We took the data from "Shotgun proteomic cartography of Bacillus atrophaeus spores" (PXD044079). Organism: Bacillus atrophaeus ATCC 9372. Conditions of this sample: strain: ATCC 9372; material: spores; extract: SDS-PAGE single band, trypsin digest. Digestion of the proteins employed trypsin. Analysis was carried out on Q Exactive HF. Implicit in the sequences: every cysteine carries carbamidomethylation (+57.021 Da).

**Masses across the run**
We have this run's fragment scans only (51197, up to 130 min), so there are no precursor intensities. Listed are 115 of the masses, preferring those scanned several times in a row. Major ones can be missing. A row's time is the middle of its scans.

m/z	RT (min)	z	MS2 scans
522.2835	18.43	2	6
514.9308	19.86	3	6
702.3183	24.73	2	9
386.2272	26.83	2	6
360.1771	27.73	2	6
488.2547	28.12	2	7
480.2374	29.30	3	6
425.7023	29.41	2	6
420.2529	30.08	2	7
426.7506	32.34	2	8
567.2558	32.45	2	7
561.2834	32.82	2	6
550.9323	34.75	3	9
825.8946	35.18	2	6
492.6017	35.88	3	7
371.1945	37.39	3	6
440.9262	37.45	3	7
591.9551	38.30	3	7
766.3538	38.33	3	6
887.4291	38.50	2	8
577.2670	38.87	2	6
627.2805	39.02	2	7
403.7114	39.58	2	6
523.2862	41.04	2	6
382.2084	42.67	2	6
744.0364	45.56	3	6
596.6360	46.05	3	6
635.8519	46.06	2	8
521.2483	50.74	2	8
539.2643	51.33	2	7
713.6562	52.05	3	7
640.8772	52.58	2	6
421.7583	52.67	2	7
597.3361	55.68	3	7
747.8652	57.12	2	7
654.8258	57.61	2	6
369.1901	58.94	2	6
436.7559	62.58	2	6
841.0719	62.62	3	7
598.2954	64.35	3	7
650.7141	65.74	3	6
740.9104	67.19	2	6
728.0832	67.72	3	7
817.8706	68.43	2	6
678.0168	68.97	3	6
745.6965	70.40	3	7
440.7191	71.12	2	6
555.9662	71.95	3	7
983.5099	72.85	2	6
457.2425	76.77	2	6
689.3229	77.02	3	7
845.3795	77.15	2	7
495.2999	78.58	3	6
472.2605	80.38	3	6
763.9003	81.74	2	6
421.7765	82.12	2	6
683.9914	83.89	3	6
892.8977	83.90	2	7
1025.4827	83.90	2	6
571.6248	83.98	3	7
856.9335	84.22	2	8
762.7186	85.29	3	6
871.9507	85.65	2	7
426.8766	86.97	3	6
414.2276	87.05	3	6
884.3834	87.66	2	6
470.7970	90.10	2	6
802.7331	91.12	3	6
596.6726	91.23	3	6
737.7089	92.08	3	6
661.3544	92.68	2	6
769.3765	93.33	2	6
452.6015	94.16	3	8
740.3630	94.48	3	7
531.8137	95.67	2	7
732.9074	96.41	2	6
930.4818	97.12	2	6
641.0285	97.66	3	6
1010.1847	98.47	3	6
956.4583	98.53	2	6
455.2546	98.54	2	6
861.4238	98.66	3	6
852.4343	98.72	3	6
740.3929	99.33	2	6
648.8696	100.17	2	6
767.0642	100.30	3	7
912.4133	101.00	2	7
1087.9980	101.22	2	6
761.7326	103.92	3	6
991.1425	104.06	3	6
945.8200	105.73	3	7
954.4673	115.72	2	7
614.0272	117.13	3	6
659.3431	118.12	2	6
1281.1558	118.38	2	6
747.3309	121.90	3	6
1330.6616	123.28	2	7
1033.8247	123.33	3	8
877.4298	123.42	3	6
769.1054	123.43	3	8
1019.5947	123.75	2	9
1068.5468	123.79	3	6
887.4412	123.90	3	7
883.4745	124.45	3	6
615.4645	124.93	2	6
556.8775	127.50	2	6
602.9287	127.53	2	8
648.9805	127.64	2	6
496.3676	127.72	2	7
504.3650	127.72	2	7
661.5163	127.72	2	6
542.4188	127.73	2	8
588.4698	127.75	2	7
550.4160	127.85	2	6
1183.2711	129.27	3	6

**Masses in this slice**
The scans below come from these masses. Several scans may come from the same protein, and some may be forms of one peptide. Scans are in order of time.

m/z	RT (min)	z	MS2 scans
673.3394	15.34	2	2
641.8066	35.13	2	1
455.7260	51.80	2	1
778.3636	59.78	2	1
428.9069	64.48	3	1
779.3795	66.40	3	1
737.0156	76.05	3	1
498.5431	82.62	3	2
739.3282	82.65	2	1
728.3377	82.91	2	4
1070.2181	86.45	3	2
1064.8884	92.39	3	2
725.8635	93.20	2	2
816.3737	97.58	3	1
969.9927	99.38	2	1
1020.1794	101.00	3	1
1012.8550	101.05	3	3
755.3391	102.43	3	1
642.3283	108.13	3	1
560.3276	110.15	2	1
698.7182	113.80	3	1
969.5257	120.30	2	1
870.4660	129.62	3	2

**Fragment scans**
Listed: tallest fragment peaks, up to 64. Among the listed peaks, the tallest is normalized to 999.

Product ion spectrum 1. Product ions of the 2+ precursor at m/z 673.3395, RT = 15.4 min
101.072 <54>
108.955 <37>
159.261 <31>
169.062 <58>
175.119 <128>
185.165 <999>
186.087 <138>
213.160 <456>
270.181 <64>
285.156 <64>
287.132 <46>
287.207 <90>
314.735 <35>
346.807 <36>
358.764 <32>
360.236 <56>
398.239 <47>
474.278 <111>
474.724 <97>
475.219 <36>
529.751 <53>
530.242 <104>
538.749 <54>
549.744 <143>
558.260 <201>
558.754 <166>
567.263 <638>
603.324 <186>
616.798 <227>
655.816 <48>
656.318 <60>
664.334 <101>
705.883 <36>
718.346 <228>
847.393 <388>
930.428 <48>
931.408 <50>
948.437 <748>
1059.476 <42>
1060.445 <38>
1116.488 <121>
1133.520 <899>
Peptide call: LVGQTEDENGKR
Conf.: 99%
Source protein: Probable glycine dehydrogenase (decarboxylating) subunit 1 (gcvPA, A0ABN3ZAU8)
Annotated peaks:
101.072	immonium Q
175.119	y1
185.165	a2
186.087	int. GQ
213.160	b2
270.181	b3
285.156	int. VGQ
360.236	y3
398.239	b4
474.278	y4
474.724	y8²⁺
529.751	y9-H2O²⁺
530.242	y9-NH3²⁺
538.749	y9²⁺
558.260	y10-H2O²⁺
558.754	y10-NH3²⁺
567.263	y10²⁺
603.324	y5
616.798	y11²⁺
664.334	prec-H2O²⁺
718.346	y6
847.393	y7
930.428	y8-H2O
931.408	y8-NH3
948.437	y8
1059.476	y9-NH3
1116.488	y10-NH3
1133.520	y10

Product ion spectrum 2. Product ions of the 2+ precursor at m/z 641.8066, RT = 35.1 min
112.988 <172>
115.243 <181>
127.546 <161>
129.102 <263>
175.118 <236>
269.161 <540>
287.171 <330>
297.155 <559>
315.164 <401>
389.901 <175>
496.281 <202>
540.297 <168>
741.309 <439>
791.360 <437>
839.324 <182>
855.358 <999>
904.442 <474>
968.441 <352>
Peptide call: GGSIINTSSM[Oxidation]SGR
Conf.: 90%
Source protein: Short chain dehydrogenase (BATR1942_17935, A0ABM5M2U9)
Annotated peaks:
175.118	y1
287.171	a4
297.155	b4-H2O
315.164	b4
741.309	y7
791.360	y8-CH4SO
855.358	y8
904.442	y9-CH4SO
968.441	y9

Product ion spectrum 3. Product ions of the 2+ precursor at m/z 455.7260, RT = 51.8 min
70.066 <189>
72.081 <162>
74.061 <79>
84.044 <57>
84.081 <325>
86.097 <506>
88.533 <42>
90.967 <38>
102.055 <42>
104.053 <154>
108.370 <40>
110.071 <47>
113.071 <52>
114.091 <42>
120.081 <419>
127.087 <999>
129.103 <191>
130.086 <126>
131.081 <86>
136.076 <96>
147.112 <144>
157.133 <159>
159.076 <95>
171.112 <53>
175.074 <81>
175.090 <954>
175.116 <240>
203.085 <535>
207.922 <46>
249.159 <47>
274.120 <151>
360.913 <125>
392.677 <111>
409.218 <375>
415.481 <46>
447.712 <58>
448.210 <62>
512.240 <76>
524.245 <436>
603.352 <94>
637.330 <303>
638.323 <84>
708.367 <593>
Peptide call: AMAIDYAR
Conf.: 99%
Source protein: Short chain dehydrogenase (BATR1942_17935, A0ABM5M2U9)
Annotated peaks:
86.097	immonium L/I
104.053	immonium M
136.076	immonium Y
175.090	a2
175.116	y1
203.085	b2
274.120	b3
409.218	y3
524.245	y4
637.330	y5
708.367	y6

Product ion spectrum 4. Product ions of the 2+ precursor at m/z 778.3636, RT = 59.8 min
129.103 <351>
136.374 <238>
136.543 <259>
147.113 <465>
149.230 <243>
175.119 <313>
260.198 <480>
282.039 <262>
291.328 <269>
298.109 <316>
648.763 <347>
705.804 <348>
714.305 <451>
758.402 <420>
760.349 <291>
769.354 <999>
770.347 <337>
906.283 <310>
Peptide call: no confident match

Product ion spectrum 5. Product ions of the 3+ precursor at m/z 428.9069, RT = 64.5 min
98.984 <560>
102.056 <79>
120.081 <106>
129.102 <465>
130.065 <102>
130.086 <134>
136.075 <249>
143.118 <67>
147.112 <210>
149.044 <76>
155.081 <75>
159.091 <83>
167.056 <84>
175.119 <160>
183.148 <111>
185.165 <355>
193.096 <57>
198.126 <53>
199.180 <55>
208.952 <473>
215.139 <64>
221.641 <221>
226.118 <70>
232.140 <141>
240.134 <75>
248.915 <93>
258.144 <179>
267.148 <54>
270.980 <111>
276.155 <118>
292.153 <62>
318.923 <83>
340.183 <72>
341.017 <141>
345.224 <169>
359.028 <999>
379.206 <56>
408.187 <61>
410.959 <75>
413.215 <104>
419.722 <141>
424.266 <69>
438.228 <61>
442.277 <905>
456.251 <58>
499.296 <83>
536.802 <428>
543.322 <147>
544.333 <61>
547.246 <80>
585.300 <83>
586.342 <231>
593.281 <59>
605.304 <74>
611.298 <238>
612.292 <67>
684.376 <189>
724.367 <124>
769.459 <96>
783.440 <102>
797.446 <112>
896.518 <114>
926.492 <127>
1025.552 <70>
Peptide call: EANKWITPLGR
Conf.: 99%
Source protein: Short chain dehydrogenase (BATR1942_17935, A0ABM5M2U9)
Annotated peaks:
102.056	a1
159.091	immonium W
175.119	y1
221.641	y4²⁺
232.140	y2
345.224	y3
413.215	b7-H2O²⁺
424.266	y4-H2O
442.277	y4
543.322	y5
611.298	b5-H2O

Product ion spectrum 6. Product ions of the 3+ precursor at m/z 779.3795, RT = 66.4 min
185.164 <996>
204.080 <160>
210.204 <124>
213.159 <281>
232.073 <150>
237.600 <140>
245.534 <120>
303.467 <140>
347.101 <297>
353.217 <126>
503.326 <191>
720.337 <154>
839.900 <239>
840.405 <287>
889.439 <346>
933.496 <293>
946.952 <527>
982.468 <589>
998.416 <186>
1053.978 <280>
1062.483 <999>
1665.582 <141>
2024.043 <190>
Peptide call: VICADVNEDQMKETAESIRK
Conf.: 90%
Source protein: Short chain dehydrogenase (BATR1942_17935, A0ABM5M2U9)
Annotated peaks:
185.164	a2
204.080	int. CA-CO
213.159	b2
232.073	int. CA
347.101	int. CAD
503.326	y4
839.900	y14²⁺
840.405	y14²⁺ 13C
889.439	y15²⁺
933.496	y8
946.952	y16²⁺
982.468	y17²⁺
998.416	b9-H2O
1053.978	y18-NH3²⁺
1062.483	y18²⁺

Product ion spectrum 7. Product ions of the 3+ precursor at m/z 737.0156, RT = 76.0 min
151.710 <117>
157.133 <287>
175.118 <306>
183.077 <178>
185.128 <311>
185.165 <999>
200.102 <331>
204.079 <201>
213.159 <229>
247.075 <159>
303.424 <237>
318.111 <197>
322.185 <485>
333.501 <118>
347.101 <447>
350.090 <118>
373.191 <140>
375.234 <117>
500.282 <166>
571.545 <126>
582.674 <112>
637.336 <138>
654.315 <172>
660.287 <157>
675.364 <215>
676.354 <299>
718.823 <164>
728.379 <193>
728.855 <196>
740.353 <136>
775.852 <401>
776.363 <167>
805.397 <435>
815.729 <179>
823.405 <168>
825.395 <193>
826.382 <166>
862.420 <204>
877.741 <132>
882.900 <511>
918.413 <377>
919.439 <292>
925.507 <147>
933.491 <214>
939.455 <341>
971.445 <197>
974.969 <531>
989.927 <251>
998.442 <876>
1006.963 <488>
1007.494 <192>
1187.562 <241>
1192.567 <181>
Peptide call: VICADVNEDQMKETAESIR isolated at M+1
Conf.: 99%
Source protein: Short chain dehydrogenase (BATR1942_17935, A0ABM5M2U9)
Annotated peaks:
175.118	y1
185.165	a2
213.159	b2
347.101	int. CAD
373.191	b3
375.234	y3
654.315	y11²⁺
676.354	y6
718.823	y12²⁺
775.852	y13²⁺
805.397	y7
825.395	y14²⁺
882.900	y15²⁺
918.413	y16²⁺
933.491	y8
989.927	y17-NH3²⁺
998.442	y17²⁺

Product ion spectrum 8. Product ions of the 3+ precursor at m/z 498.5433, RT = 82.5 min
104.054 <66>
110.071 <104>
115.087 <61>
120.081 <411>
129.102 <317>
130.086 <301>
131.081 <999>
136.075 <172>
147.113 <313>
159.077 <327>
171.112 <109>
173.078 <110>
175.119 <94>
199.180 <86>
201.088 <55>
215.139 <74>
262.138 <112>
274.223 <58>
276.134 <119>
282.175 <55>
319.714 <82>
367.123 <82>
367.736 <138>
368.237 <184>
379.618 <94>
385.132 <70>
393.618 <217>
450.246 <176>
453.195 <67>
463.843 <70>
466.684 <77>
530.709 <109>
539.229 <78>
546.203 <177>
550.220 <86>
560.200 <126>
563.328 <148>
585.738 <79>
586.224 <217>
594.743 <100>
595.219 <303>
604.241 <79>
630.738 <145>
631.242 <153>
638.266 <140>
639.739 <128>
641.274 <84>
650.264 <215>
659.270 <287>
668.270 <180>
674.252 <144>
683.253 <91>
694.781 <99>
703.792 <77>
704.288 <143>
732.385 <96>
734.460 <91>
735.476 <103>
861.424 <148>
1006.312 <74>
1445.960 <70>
Peptide call: SAEEAMEYGLIDK with a calcium ion in place of two protons (+37.947 Da); the site is not settled
Conf.: 90%
Source protein: ATP-dependent Clp protease proteolytic subunit (clpP, A0ABM5M1A6)
Annotated peaks:
104.054	immonium M
129.102	y1-H2O
130.086	y1-NH3
131.081	a2
136.075	immonium Y
147.113	y1
159.077	b2
262.138	y2
539.229	y9²⁺
594.743	y10-H2O²⁺
659.270	y11-H2O²⁺
668.270	y11²⁺
694.781	y12-H2O²⁺
703.792	y12²⁺
1006.312	b9

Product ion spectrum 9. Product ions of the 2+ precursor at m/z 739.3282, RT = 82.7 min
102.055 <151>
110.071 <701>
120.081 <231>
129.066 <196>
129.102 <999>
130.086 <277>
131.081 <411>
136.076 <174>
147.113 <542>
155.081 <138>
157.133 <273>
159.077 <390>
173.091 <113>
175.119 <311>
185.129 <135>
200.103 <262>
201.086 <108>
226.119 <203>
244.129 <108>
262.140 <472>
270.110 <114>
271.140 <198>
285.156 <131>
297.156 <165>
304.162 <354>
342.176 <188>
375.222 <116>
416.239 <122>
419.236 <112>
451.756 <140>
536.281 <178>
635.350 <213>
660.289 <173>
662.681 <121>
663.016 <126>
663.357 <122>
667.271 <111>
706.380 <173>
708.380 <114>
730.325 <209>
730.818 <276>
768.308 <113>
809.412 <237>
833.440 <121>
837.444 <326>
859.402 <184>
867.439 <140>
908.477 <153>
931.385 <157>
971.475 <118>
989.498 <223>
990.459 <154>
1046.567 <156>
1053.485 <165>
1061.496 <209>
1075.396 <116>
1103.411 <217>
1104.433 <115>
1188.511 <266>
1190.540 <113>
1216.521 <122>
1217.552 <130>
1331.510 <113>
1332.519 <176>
Relative to scan 8, the neutral mass is about 15.97 Da lighter. Recurring here: scan 8's b2, y1 and y2. Shifted by that mass, divided by the ion's charge: that scan's y11²⁺ to 660.289.
Peptide call: SAEEAMEYGLIDK with a sodium ion in place of a proton (+21.982 Da); the site is not settled
Conf.: 90%
Source protein: ATP-dependent Clp protease proteolytic subunit (clpP, A0ABM5M1A6)
Annotated peaks:
102.055	immonium E
129.102	y1-H2O
130.086	y1-NH3
131.081	a2
136.076	immonium Y
147.113	y1
159.077	b2
244.129	y2-H2O
262.140	y2
270.110	b3-H2O
375.222	y3
660.289	y11²⁺
730.325	prec-H2O²⁺
730.818	prec-NH3²⁺
990.459	y8
1061.496	y9
1190.540	y10
1216.521	b11

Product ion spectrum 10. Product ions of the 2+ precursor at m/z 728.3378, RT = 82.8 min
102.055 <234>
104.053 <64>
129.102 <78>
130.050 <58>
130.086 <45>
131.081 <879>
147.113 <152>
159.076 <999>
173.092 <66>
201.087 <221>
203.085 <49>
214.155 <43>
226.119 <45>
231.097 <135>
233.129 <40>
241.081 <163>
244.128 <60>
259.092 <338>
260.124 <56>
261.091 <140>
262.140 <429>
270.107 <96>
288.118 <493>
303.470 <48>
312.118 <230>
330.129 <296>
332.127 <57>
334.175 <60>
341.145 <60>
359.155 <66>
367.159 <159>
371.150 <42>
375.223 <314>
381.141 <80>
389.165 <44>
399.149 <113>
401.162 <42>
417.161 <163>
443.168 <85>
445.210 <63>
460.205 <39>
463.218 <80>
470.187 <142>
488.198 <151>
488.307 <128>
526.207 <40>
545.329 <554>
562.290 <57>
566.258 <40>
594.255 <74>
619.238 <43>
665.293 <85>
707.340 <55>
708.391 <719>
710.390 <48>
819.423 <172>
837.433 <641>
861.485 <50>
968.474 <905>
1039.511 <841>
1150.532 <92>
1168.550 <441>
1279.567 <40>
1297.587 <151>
Compared with scan 9, this peptide measures about 21.98 Da lighter. The peaks in common include scan 9's b2, y1, y2 and y3. Moved by the same mass: that scan's y8 to 968.474, y9 to 1039.511, y10 to 1168.550.
Peptide call: SAEEAMEYGLIDK
Conf.: 99%
Source protein: ATP-dependent Clp protease proteolytic subunit (clpP, A0ABM5M1A6)
Annotated peaks:
102.055	immonium E
104.053	immonium M
129.102	y1-H2O
130.086	y1-NH3
131.081	a2
147.113	y1
159.076	b2
173.092	int. AE-CO
201.087	int. AE
203.085	int. AM
231.097	int. EE-CO
241.081	int. EE-H2O
244.128	y2-H2O
259.092	int. EE
260.124	a3
261.091	int. ME
262.140	y2
270.107	b3-H2O
288.118	b3
312.118	int. AEE-H2O
330.129	int. AEE
332.127	int. EAM
334.175	int. YGL
375.223	y3
389.165	a4
399.149	b4-H2O
417.161	b4
460.205	a5
463.218	int. EYGL
470.187	b5-H2O
488.198	b5
488.307	y4
545.329	y5
619.238	b6
708.391	y6
819.423	y7-H2O
837.433	y7
968.474	y8
1039.511	y9
1168.550	y10
1297.587	y11

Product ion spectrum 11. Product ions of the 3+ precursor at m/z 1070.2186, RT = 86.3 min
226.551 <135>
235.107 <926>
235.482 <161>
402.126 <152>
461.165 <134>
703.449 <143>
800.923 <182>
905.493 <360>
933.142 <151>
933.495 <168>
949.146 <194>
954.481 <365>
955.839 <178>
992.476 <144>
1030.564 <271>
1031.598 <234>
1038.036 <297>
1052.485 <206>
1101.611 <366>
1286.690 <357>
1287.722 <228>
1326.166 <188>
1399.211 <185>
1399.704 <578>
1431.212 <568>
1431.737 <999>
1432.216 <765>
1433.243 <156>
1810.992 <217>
Peptide call: YALPNSEVM[Oxidation]IHQPLGGAQGQATEIEIAAKR
Conf.: 60%
Also possible: anything else - 40%
Source protein: ATP-dependent Clp protease proteolytic subunit (clpP, A0ABM5M1A6), if the peptide is right
Annotated peaks:
235.107	b2
905.493	y18²⁺
954.481	y27³⁺
1030.564	y9
1038.036	y20²⁺
1101.611	y10
1286.690	y12
1399.211	y27-CH4SO²⁺
1399.704	y27-CH4SO²⁺ 13C
1431.212	y27²⁺

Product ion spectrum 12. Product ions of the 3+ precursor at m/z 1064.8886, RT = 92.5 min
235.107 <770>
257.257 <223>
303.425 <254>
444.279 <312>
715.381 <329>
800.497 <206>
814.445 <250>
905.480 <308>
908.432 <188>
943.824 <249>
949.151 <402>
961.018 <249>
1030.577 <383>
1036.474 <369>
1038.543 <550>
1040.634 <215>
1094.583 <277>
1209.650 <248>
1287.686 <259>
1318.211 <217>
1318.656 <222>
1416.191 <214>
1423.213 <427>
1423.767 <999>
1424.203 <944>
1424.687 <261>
Peptide call: YALPNSEVMIHQPLGGAQGQATEIEIAAKR
Conf.: 60%
Also possible: anything else - 40%
Source protein: ATP-dependent Clp protease proteolytic subunit (clpP, A0ABM5M1A6), if the peptide is right
Annotated peaks:
235.107	b2
800.497	y7
905.480	y18²⁺
949.151	y27³⁺
961.018	y19-NH3²⁺
1030.577	y9
1094.583	y21²⁺
1209.650	y23²⁺
1423.213	y27²⁺

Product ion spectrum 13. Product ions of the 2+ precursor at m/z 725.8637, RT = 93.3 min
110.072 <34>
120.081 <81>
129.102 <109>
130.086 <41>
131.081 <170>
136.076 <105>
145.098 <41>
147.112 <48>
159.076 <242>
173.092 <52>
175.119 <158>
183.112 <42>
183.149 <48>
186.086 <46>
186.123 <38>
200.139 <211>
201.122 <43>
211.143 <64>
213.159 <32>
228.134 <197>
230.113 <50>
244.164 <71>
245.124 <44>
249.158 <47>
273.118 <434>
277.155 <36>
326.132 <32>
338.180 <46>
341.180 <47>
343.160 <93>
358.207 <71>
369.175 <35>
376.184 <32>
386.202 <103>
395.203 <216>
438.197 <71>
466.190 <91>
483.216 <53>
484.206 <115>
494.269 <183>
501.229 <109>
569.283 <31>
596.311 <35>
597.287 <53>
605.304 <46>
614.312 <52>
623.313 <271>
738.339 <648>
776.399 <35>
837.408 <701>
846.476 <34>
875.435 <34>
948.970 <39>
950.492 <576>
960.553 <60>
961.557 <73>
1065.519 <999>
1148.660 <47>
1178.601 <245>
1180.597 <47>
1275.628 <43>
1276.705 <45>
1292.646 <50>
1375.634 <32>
Peptide call: SANLDLVDEVGYR
Conf.: 99%
Source protein: Cytochrome c synthesis protein (BATR1942_09445, A0ABM5LYQ5)
Annotated peaks:
131.081	a2
136.076	immonium Y
159.076	b2
175.119	y1
186.086	int. AN
200.139	int. NL-CO
213.159	int. LV
228.134	int. NL
245.124	a3
273.118	b3
338.180	y2
343.160	int. NLD
358.207	a4
369.175	b4-NH3
386.202	b4
395.203	y3
483.216	b5-H2O
484.206	b5-NH3
494.269	y4
501.229	b5
597.287	b6-NH3
605.304	y5-H2O
614.312	b6
623.313	y5
738.339	y6
837.408	y7
950.492	y8
1065.519	y9
1178.601	y10
1275.628	y11-NH3
1292.646	y11

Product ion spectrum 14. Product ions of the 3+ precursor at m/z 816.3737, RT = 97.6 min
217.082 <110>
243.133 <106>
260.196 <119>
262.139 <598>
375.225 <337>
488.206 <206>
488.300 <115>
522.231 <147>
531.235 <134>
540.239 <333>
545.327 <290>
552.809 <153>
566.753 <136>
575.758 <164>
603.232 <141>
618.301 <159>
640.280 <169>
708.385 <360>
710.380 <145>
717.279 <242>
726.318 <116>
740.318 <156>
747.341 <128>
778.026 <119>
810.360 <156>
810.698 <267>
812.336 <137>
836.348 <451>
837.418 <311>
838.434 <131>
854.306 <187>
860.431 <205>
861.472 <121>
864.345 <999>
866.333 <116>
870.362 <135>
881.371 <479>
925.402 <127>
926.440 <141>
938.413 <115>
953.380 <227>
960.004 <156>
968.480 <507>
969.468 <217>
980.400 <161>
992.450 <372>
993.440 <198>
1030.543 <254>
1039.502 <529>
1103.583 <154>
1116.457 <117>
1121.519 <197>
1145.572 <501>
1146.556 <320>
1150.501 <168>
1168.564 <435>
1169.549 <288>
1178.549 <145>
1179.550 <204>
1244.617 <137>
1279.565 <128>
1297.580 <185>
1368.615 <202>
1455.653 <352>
Compared with scan 10, this peptide measures about 991.44 Da heavier. Shared peaks include scan 10's y3, y4, y5, y6, y8, y9, y10 and y11. Shifted by that mass: scan 10's b2 to 1150.501 (b10 here), b3 to 1279.565 (b11 here).
Peptide call: DTDRDNFKSAEEAMEYGLIDK
Conf.: 99%
Source protein: ATP-dependent Clp protease proteolytic subunit (clpP, A0ABM5M1A6)
Annotated peaks:
217.082	b2
262.139	y2
375.225	y3
488.206	b4
488.300	y4
531.235	b9-H2O²⁺
540.239	b9²⁺
545.327	y5
566.753	b10-H2O²⁺
575.758	b10²⁺
603.232	b5
640.280	b11²⁺
708.385	y6
717.279	b6
740.318	b13²⁺
778.026	y20³⁺
810.360	prec-H2O³⁺
810.698	prec-NH3³⁺
836.348	a7
864.345	b7
870.362	b15²⁺
968.480	y8
980.400	b17²⁺
992.450	b8
1039.502	y9
1150.501	b10
1168.564	y10
1279.565	b11
1297.580	y11
1368.615	y12
1455.653	y13

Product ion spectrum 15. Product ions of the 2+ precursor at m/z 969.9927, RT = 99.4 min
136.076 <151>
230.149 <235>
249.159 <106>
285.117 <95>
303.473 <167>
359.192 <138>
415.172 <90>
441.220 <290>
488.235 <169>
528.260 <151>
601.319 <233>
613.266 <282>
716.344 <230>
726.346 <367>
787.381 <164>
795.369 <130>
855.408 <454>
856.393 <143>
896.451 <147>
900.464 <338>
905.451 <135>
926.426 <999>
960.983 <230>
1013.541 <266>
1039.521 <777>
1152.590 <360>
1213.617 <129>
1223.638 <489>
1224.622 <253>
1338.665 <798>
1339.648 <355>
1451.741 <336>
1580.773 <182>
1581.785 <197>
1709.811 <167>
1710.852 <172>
Peptide call: TKEEIDALIAELGDRHE
Conf.: 99%
Source protein: Probable glycine dehydrogenase (decarboxylating) subunit 1 (gcvPA, A0ABN3ZAU8)
Annotated peaks:
230.149	b2
285.117	y2
359.192	b3
441.220	y3
488.235	b4
601.319	b5
613.266	y5
716.344	b6
726.346	y6
787.381	b7
855.408	y7
896.451	b16²⁺
900.464	b8
926.426	y8
960.983	prec-H2O²⁺
1013.541	b9
1039.521	y9
1152.590	y10
1213.617	b11
1223.638	y11
1338.665	y12
1451.741	y13
1580.773	y14
1581.785	y14 13C
1709.811	y15

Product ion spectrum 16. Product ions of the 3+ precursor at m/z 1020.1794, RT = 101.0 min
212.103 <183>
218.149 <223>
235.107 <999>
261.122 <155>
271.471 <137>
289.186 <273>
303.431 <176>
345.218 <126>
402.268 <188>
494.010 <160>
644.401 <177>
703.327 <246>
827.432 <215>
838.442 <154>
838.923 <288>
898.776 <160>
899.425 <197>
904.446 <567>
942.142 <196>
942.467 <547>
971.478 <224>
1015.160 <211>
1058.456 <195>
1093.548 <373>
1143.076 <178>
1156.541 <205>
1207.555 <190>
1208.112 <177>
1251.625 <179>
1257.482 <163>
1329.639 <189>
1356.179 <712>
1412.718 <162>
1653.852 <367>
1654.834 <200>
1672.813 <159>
Peptide call: YALPNSEVMIHQPLGGAQGQATEIEIAAK plus a sodium ion in place of a proton (+21.982 Da), site not determined
Conf.: 40%
Also possible: anything else - 60%
Source protein: ATP-dependent Clp protease proteolytic subunit (clpP, A0ABM5M1A6), if the peptide is right
Annotated peaks:
212.103	int. PN
218.149	y2
235.107	b2
289.186	y3
402.268	y4
644.401	y6
703.327	b12²⁺
827.432	y17²⁺
904.446	y26³⁺
942.142	y27³⁺
1356.179	y26²⁺
1412.718	y27²⁺
1653.852	y17
1672.813	b15

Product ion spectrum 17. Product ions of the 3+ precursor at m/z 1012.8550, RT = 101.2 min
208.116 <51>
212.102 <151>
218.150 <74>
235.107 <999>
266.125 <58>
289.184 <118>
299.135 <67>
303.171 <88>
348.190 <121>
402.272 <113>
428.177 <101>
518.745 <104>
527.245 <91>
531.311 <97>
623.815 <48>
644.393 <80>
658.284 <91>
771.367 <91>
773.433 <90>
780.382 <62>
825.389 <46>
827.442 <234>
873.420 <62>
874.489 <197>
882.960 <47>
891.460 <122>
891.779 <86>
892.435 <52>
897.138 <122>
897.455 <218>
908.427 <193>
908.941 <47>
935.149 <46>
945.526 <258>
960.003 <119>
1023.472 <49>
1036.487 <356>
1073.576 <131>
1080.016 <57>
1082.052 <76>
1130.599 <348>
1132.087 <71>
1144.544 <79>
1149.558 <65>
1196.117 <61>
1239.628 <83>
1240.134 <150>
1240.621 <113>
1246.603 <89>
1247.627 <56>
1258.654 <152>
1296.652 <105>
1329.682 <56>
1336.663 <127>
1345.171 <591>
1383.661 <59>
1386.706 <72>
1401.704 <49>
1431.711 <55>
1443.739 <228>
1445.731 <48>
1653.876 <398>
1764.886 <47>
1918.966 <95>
Peptide call: YALPNSEVMIHQPLGGAQGQATEIEIAAK
Conf.: 99%
Source protein: ATP-dependent Clp protease proteolytic subunit (clpP, A0ABM5M1A6)
Annotated peaks:
212.102	int. PN
218.150	y2
235.107	b2
266.125	int. HQ
289.184	y3
299.135	int. PNS
348.190	b3
402.272	y4
428.177	int. PNSE
527.245	int. PNSEV
531.311	y5
644.393	y6
658.284	int. PNSEVM
773.433	y7
827.442	y17²⁺
874.489	y8
882.960	y18-NH3²⁺
891.460	y18²⁺
945.526	y9
960.003	y19²⁺
1073.576	y10
1082.052	b21²⁺
1130.599	y11
1196.117	y23²⁺
1239.628	y24²⁺
1240.134	y24²⁺ 13C
1258.654	y12
1296.652	y25²⁺
1329.682	y13
1336.663	y26-NH3²⁺
1345.171	y26²⁺
1383.661	b12
1386.706	y14
1401.704	y27²⁺
1443.739	y15
1445.731	b28²⁺
1653.876	y17
1764.886	y18-NH3
1918.966	y19

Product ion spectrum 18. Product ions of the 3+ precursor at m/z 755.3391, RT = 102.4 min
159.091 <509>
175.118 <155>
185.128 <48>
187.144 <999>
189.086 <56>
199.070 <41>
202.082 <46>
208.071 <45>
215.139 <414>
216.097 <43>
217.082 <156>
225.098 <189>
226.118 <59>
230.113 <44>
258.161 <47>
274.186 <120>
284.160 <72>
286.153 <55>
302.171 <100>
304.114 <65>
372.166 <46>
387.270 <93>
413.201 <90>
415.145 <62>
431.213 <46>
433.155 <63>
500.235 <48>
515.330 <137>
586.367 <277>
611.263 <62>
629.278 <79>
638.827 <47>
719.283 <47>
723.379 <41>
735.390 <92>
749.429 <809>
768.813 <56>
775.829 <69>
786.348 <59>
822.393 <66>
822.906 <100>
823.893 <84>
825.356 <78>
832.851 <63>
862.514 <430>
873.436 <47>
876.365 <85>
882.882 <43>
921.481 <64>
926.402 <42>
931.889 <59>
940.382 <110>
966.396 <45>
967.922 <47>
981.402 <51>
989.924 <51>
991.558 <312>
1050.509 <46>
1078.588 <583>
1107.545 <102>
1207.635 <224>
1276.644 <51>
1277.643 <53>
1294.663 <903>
Peptide call: not identified
Some peaks fit a peptide that may have been co-isolated: TLSESEIYAQLVR [z=2] - y1 175.118, b2 215.139, y2 274.186, b3 302.171, y3 387.270, b4 431.213, y4 515.330, y5 586.367, y6 749.429, y7 862.514, y8 991.558, y9 1078.588, y10 1207.635, y11 1294.663

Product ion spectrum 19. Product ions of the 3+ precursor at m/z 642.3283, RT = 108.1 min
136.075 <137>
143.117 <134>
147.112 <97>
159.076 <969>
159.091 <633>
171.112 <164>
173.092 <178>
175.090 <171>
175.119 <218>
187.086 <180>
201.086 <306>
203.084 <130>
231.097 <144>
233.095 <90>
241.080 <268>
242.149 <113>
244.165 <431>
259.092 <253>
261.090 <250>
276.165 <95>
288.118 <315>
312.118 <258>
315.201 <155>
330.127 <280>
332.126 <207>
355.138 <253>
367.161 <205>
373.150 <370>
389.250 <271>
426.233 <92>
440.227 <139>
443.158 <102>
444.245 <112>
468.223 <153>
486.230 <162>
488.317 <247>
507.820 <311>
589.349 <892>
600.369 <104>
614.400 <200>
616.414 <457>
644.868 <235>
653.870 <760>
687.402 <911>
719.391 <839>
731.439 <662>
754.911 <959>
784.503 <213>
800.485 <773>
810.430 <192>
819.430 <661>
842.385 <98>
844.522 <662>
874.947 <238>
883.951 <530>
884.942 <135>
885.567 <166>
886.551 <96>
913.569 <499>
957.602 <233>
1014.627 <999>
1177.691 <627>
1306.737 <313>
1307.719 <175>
Compared with scan 10, the neutral mass is about 469.30 Da heavier. Recurring here: scan 10's b2 and b3. Shifted by that mass: that scan's y1 to 616.414 (y5 here), y2 to 731.439 (y6 here), y3 to 844.522 (y7 here), y4 to 957.602 (y8 here), y5 to 1014.627 (y9 here).
Peptide call: SAEEAMEYGLIDKVLTR
Conf.: 99%
Source protein: ATP-dependent Clp protease proteolytic subunit (clpP, A0ABM5M1A6)
Annotated peaks:
136.075	immonium Y
159.076	b2
173.092	int. AE-CO
175.090	int. AM-CO
175.119	y1
201.086	int. AE
203.084	int. AM
231.097	int. EE-CO
233.095	int. ME-CO
241.080	int. EE-H2O
259.092	int. EE
261.090	int. ME
276.165	y2
288.118	b3
312.118	int. AEE-H2O
330.127	int. AEE
332.126	int. EAM
389.250	y3
488.317	y4
507.820	y9²⁺
589.349	y10²⁺
616.414	y5
644.868	y11-H2O²⁺
653.870	y11²⁺
719.391	y12²⁺
731.439	y6
754.911	y13²⁺
810.430	y14-H2O²⁺
819.430	y14²⁺
844.522	y7
874.947	y15-H2O²⁺
883.951	y15²⁺
957.602	y8
1014.627	y9
1177.691	y10
1306.737	y11
Probable co-eluting peptide: VAAVEAEGDAQTGINIVLR [z=3] - b2 171.112, b3 242.149, y5 614.400, y7 784.503, b9 842.385

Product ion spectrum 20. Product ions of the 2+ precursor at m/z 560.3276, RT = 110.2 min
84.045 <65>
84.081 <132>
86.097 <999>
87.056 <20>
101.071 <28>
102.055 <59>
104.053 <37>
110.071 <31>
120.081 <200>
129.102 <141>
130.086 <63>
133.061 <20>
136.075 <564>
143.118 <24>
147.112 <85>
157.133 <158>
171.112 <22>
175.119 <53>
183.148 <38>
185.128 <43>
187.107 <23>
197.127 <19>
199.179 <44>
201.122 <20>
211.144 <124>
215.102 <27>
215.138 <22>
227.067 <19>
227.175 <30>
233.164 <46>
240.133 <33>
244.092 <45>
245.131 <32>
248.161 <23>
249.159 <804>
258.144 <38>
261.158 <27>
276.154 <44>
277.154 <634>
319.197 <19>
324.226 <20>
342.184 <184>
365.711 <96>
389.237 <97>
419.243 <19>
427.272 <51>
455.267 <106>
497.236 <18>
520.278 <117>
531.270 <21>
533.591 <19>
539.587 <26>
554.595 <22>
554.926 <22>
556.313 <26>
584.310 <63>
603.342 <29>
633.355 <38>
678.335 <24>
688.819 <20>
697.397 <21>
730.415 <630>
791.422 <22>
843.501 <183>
Peptide call: YLIPLMLEK
Conf.: 99%
Source protein: Short chain dehydrogenase (BATR1942_17935, A0ABM5M2U9)
Annotated peaks:
84.045	immonium E-H2O
84.081	immonium K-NH3
86.097	immonium L/I
102.055	immonium E
104.053	immonium M
129.102	y1-H2O
130.086	y1-NH3
136.075	immonium Y
147.112	y1
183.148	int. IP-CO
199.179	int. LI-CO
211.144	int. IP
227.175	int. LI
245.131	int. LM
249.159	a2
258.144	y2-H2O
276.154	y2
277.154	b2
324.226	int. LIP
342.184	int. PLM
365.711	y6²⁺
389.237	y3
455.267	int. IPLM
520.278	y4
584.310	int. PLMLE
633.355	y5
730.415	y6
843.501	y7

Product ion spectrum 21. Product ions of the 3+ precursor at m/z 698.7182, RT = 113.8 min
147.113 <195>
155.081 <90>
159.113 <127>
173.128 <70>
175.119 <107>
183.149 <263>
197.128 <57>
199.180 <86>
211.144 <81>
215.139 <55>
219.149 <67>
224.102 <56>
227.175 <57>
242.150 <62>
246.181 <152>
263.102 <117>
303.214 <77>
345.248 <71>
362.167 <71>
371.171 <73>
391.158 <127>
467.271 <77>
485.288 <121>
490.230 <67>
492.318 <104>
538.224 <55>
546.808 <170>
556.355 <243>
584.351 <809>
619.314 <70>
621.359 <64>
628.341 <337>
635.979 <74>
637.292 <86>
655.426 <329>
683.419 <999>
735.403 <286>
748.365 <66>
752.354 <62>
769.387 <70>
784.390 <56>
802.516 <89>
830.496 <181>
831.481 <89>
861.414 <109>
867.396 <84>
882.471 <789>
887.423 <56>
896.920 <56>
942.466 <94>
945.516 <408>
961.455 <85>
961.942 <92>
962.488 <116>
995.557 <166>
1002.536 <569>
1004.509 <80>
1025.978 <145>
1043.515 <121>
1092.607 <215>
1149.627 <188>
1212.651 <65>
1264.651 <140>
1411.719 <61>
Peptide call: RAGLSVVFDGPIFNEFVVK
Conf.: 99%
Source protein: Probable glycine dehydrogenase (decarboxylating) subunit 1 (gcvPA, A0ABN3ZAU8)
Annotated peaks:
147.113	y1
155.081	int. GP
173.128	y3²⁺
183.149	int. PI-CO
211.144	int. PI
242.150	int. AGL
246.181	y2
263.102	int. FD
345.248	y3
391.158	int. FNE
467.271	b5-H2O
485.288	b5
490.230	int. NEFV
492.318	y4
546.808	y9²⁺
556.355	a6
584.351	b6
621.359	y5
655.426	a7
683.419	b7
735.403	y6
748.365	int. PIFNEF
882.471	y7
945.516	b9
995.557	y8
1002.536	b10
1092.607	y9
1149.627	y10
1264.651	y11
1411.719	y12

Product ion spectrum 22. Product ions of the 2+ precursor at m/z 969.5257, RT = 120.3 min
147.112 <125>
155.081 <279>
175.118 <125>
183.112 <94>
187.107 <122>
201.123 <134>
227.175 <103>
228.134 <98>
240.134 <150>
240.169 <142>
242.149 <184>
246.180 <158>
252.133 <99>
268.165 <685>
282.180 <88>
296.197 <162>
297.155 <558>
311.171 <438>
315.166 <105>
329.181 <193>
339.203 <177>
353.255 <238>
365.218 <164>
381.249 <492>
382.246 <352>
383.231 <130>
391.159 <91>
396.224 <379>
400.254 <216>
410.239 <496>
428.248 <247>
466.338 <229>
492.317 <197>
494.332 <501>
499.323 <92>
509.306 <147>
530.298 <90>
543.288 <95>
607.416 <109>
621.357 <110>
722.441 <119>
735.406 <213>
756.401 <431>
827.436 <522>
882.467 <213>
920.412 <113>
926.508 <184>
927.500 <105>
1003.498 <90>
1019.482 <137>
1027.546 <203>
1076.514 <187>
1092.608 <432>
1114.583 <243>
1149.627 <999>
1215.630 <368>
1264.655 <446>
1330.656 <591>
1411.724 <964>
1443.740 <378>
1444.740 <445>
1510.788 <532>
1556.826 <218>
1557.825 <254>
Relative to scan 21, this peptide measures about 156.10 Da lighter. The peaks in common include that scan's y4, y5, y6, y7, y9, y10, y11 and y12. Moved by the same mass: scan 21's b6 to 428.248 (b5 here).
Peptide call: AGLSVVFDGPIFNEFVVK
Conf.: 99%
Source protein: Probable glycine dehydrogenase (decarboxylating) subunit 1 (gcvPA, A0ABN3ZAU8)
Annotated peaks:
147.112	y1
242.149	b3
246.180	y2
268.165	int. GPI
311.171	b4-H2O
329.181	b4
391.159	int. FNE
400.254	a5
410.239	b5-H2O
428.248	b5
492.317	y4
509.306	b6-H2O
621.357	y5
735.406	y6
882.467	y7
1092.608	y9
1149.627	y10
1264.655	y11
1411.724	y12
1510.788	y13

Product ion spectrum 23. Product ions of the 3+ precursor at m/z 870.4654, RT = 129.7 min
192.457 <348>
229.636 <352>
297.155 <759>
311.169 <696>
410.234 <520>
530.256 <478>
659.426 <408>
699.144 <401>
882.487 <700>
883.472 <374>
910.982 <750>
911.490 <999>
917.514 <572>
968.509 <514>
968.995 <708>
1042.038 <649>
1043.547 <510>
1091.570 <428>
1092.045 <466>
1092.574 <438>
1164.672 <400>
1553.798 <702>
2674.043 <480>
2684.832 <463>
Peptide call: AGLSVVFDGPIFNEFVVKLEDSVK
Conf.: 90%
Source protein: Probable glycine dehydrogenase (decarboxylating) subunit 1 (gcvPA, A0ABN3ZAU8)
Annotated peaks:
311.169	b4-H2O
410.234	b5-H2O
882.487	y15²⁺
910.982	y16²⁺
911.490	y16²⁺ 13C
917.514	y8
968.509	y17²⁺
1042.038	y18²⁺
1091.570	y19²⁺
1553.798	y13

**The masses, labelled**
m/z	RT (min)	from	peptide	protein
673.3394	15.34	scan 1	LVGQTEDENGKR	gcvPA
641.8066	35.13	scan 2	GGSIINTSSM[Oxidation]SGR	Short chain dehydrogenase (A0ABM5M2U9)
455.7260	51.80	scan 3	AMAIDYAR	Short chain dehydrogenase (A0ABM5M2U9)
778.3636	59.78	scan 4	no label	-
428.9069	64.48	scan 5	EANKWITPLGR	Short chain dehydrogenase (A0ABM5M2U9)
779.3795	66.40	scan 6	VICADVNEDQMKETAESIRK	Short chain dehydrogenase (A0ABM5M2U9)
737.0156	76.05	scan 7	VICADVNEDQMKETAESIR isolated at M+1	Short chain dehydrogenase (A0ABM5M2U9)
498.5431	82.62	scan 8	SAEEAMEYGLIDK + a calcium ion in place of two protons (+37.947 Da) (site open)	clpP
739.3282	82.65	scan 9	SAEEAMEYGLIDK and a sodium ion in place of a proton (+21.982 Da), position not fixed by the fragments	clpP
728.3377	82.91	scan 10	SAEEAMEYGLIDK	clpP
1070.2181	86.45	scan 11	YALPNSEVM[Oxidation]IHQPLGGAQGQATEIEIAAKR (uncertain)	clpP, if the peptide is right
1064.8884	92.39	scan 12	YALPNSEVMIHQPLGGAQGQATEIEIAAKR (uncertain)	clpP, if the peptide is right
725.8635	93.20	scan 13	SANLDLVDEVGYR	Cytochrome c synthesis protein (A0ABM5LYQ5)
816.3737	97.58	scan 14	DTDRDNFKSAEEAMEYGLIDK	clpP
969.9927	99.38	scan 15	TKEEIDALIAELGDRHE	gcvPA
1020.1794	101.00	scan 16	YALPNSEVMIHQPLGGAQGQATEIEIAAK + a sodium ion in place of a proton (+21.982 Da) (site open) (only a guess)	clpP, if the peptide is right
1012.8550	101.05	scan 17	YALPNSEVMIHQPLGGAQGQATEIEIAAK	clpP
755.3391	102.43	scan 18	no label	-
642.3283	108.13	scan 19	SAEEAMEYGLIDKVLTR	clpP
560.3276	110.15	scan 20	YLIPLMLEK	Short chain dehydrogenase (A0ABM5M2U9)
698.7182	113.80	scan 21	RAGLSVVFDGPIFNEFVVK	gcvPA
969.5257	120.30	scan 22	AGLSVVFDGPIFNEFVVK	gcvPA
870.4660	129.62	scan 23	AGLSVVFDGPIFNEFVVKLEDSVK	gcvPA

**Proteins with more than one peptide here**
- Scans 1, 15, 21, 22 and 23: 5 peptides of Probable glycine dehydrogenase (decarboxylating) subunit 1 (gcvPA, A0ABN3ZAU8). These scans cover residues 295-306, 371-395 and 432-448 of its 448 residues.
- Scans 2, 3, 5, 6, 7 and 20: 6 peptides of Short chain dehydrogenase (BATR1942_17935, A0ABM5M2U9). These scans cover residues 33-52, 125-146, 168-175 and 210-220 of its 273 residues.
- Scans 8, 9, 10, 14, 17 and 19: 4 peptides of ATP-dependent Clp protease proteolytic subunit (clpP, A0ABM5M1A6). These scans cover residues 113-141 and 168-192 of its 198 residues. Scans 11, 12 and 16 may belong here too.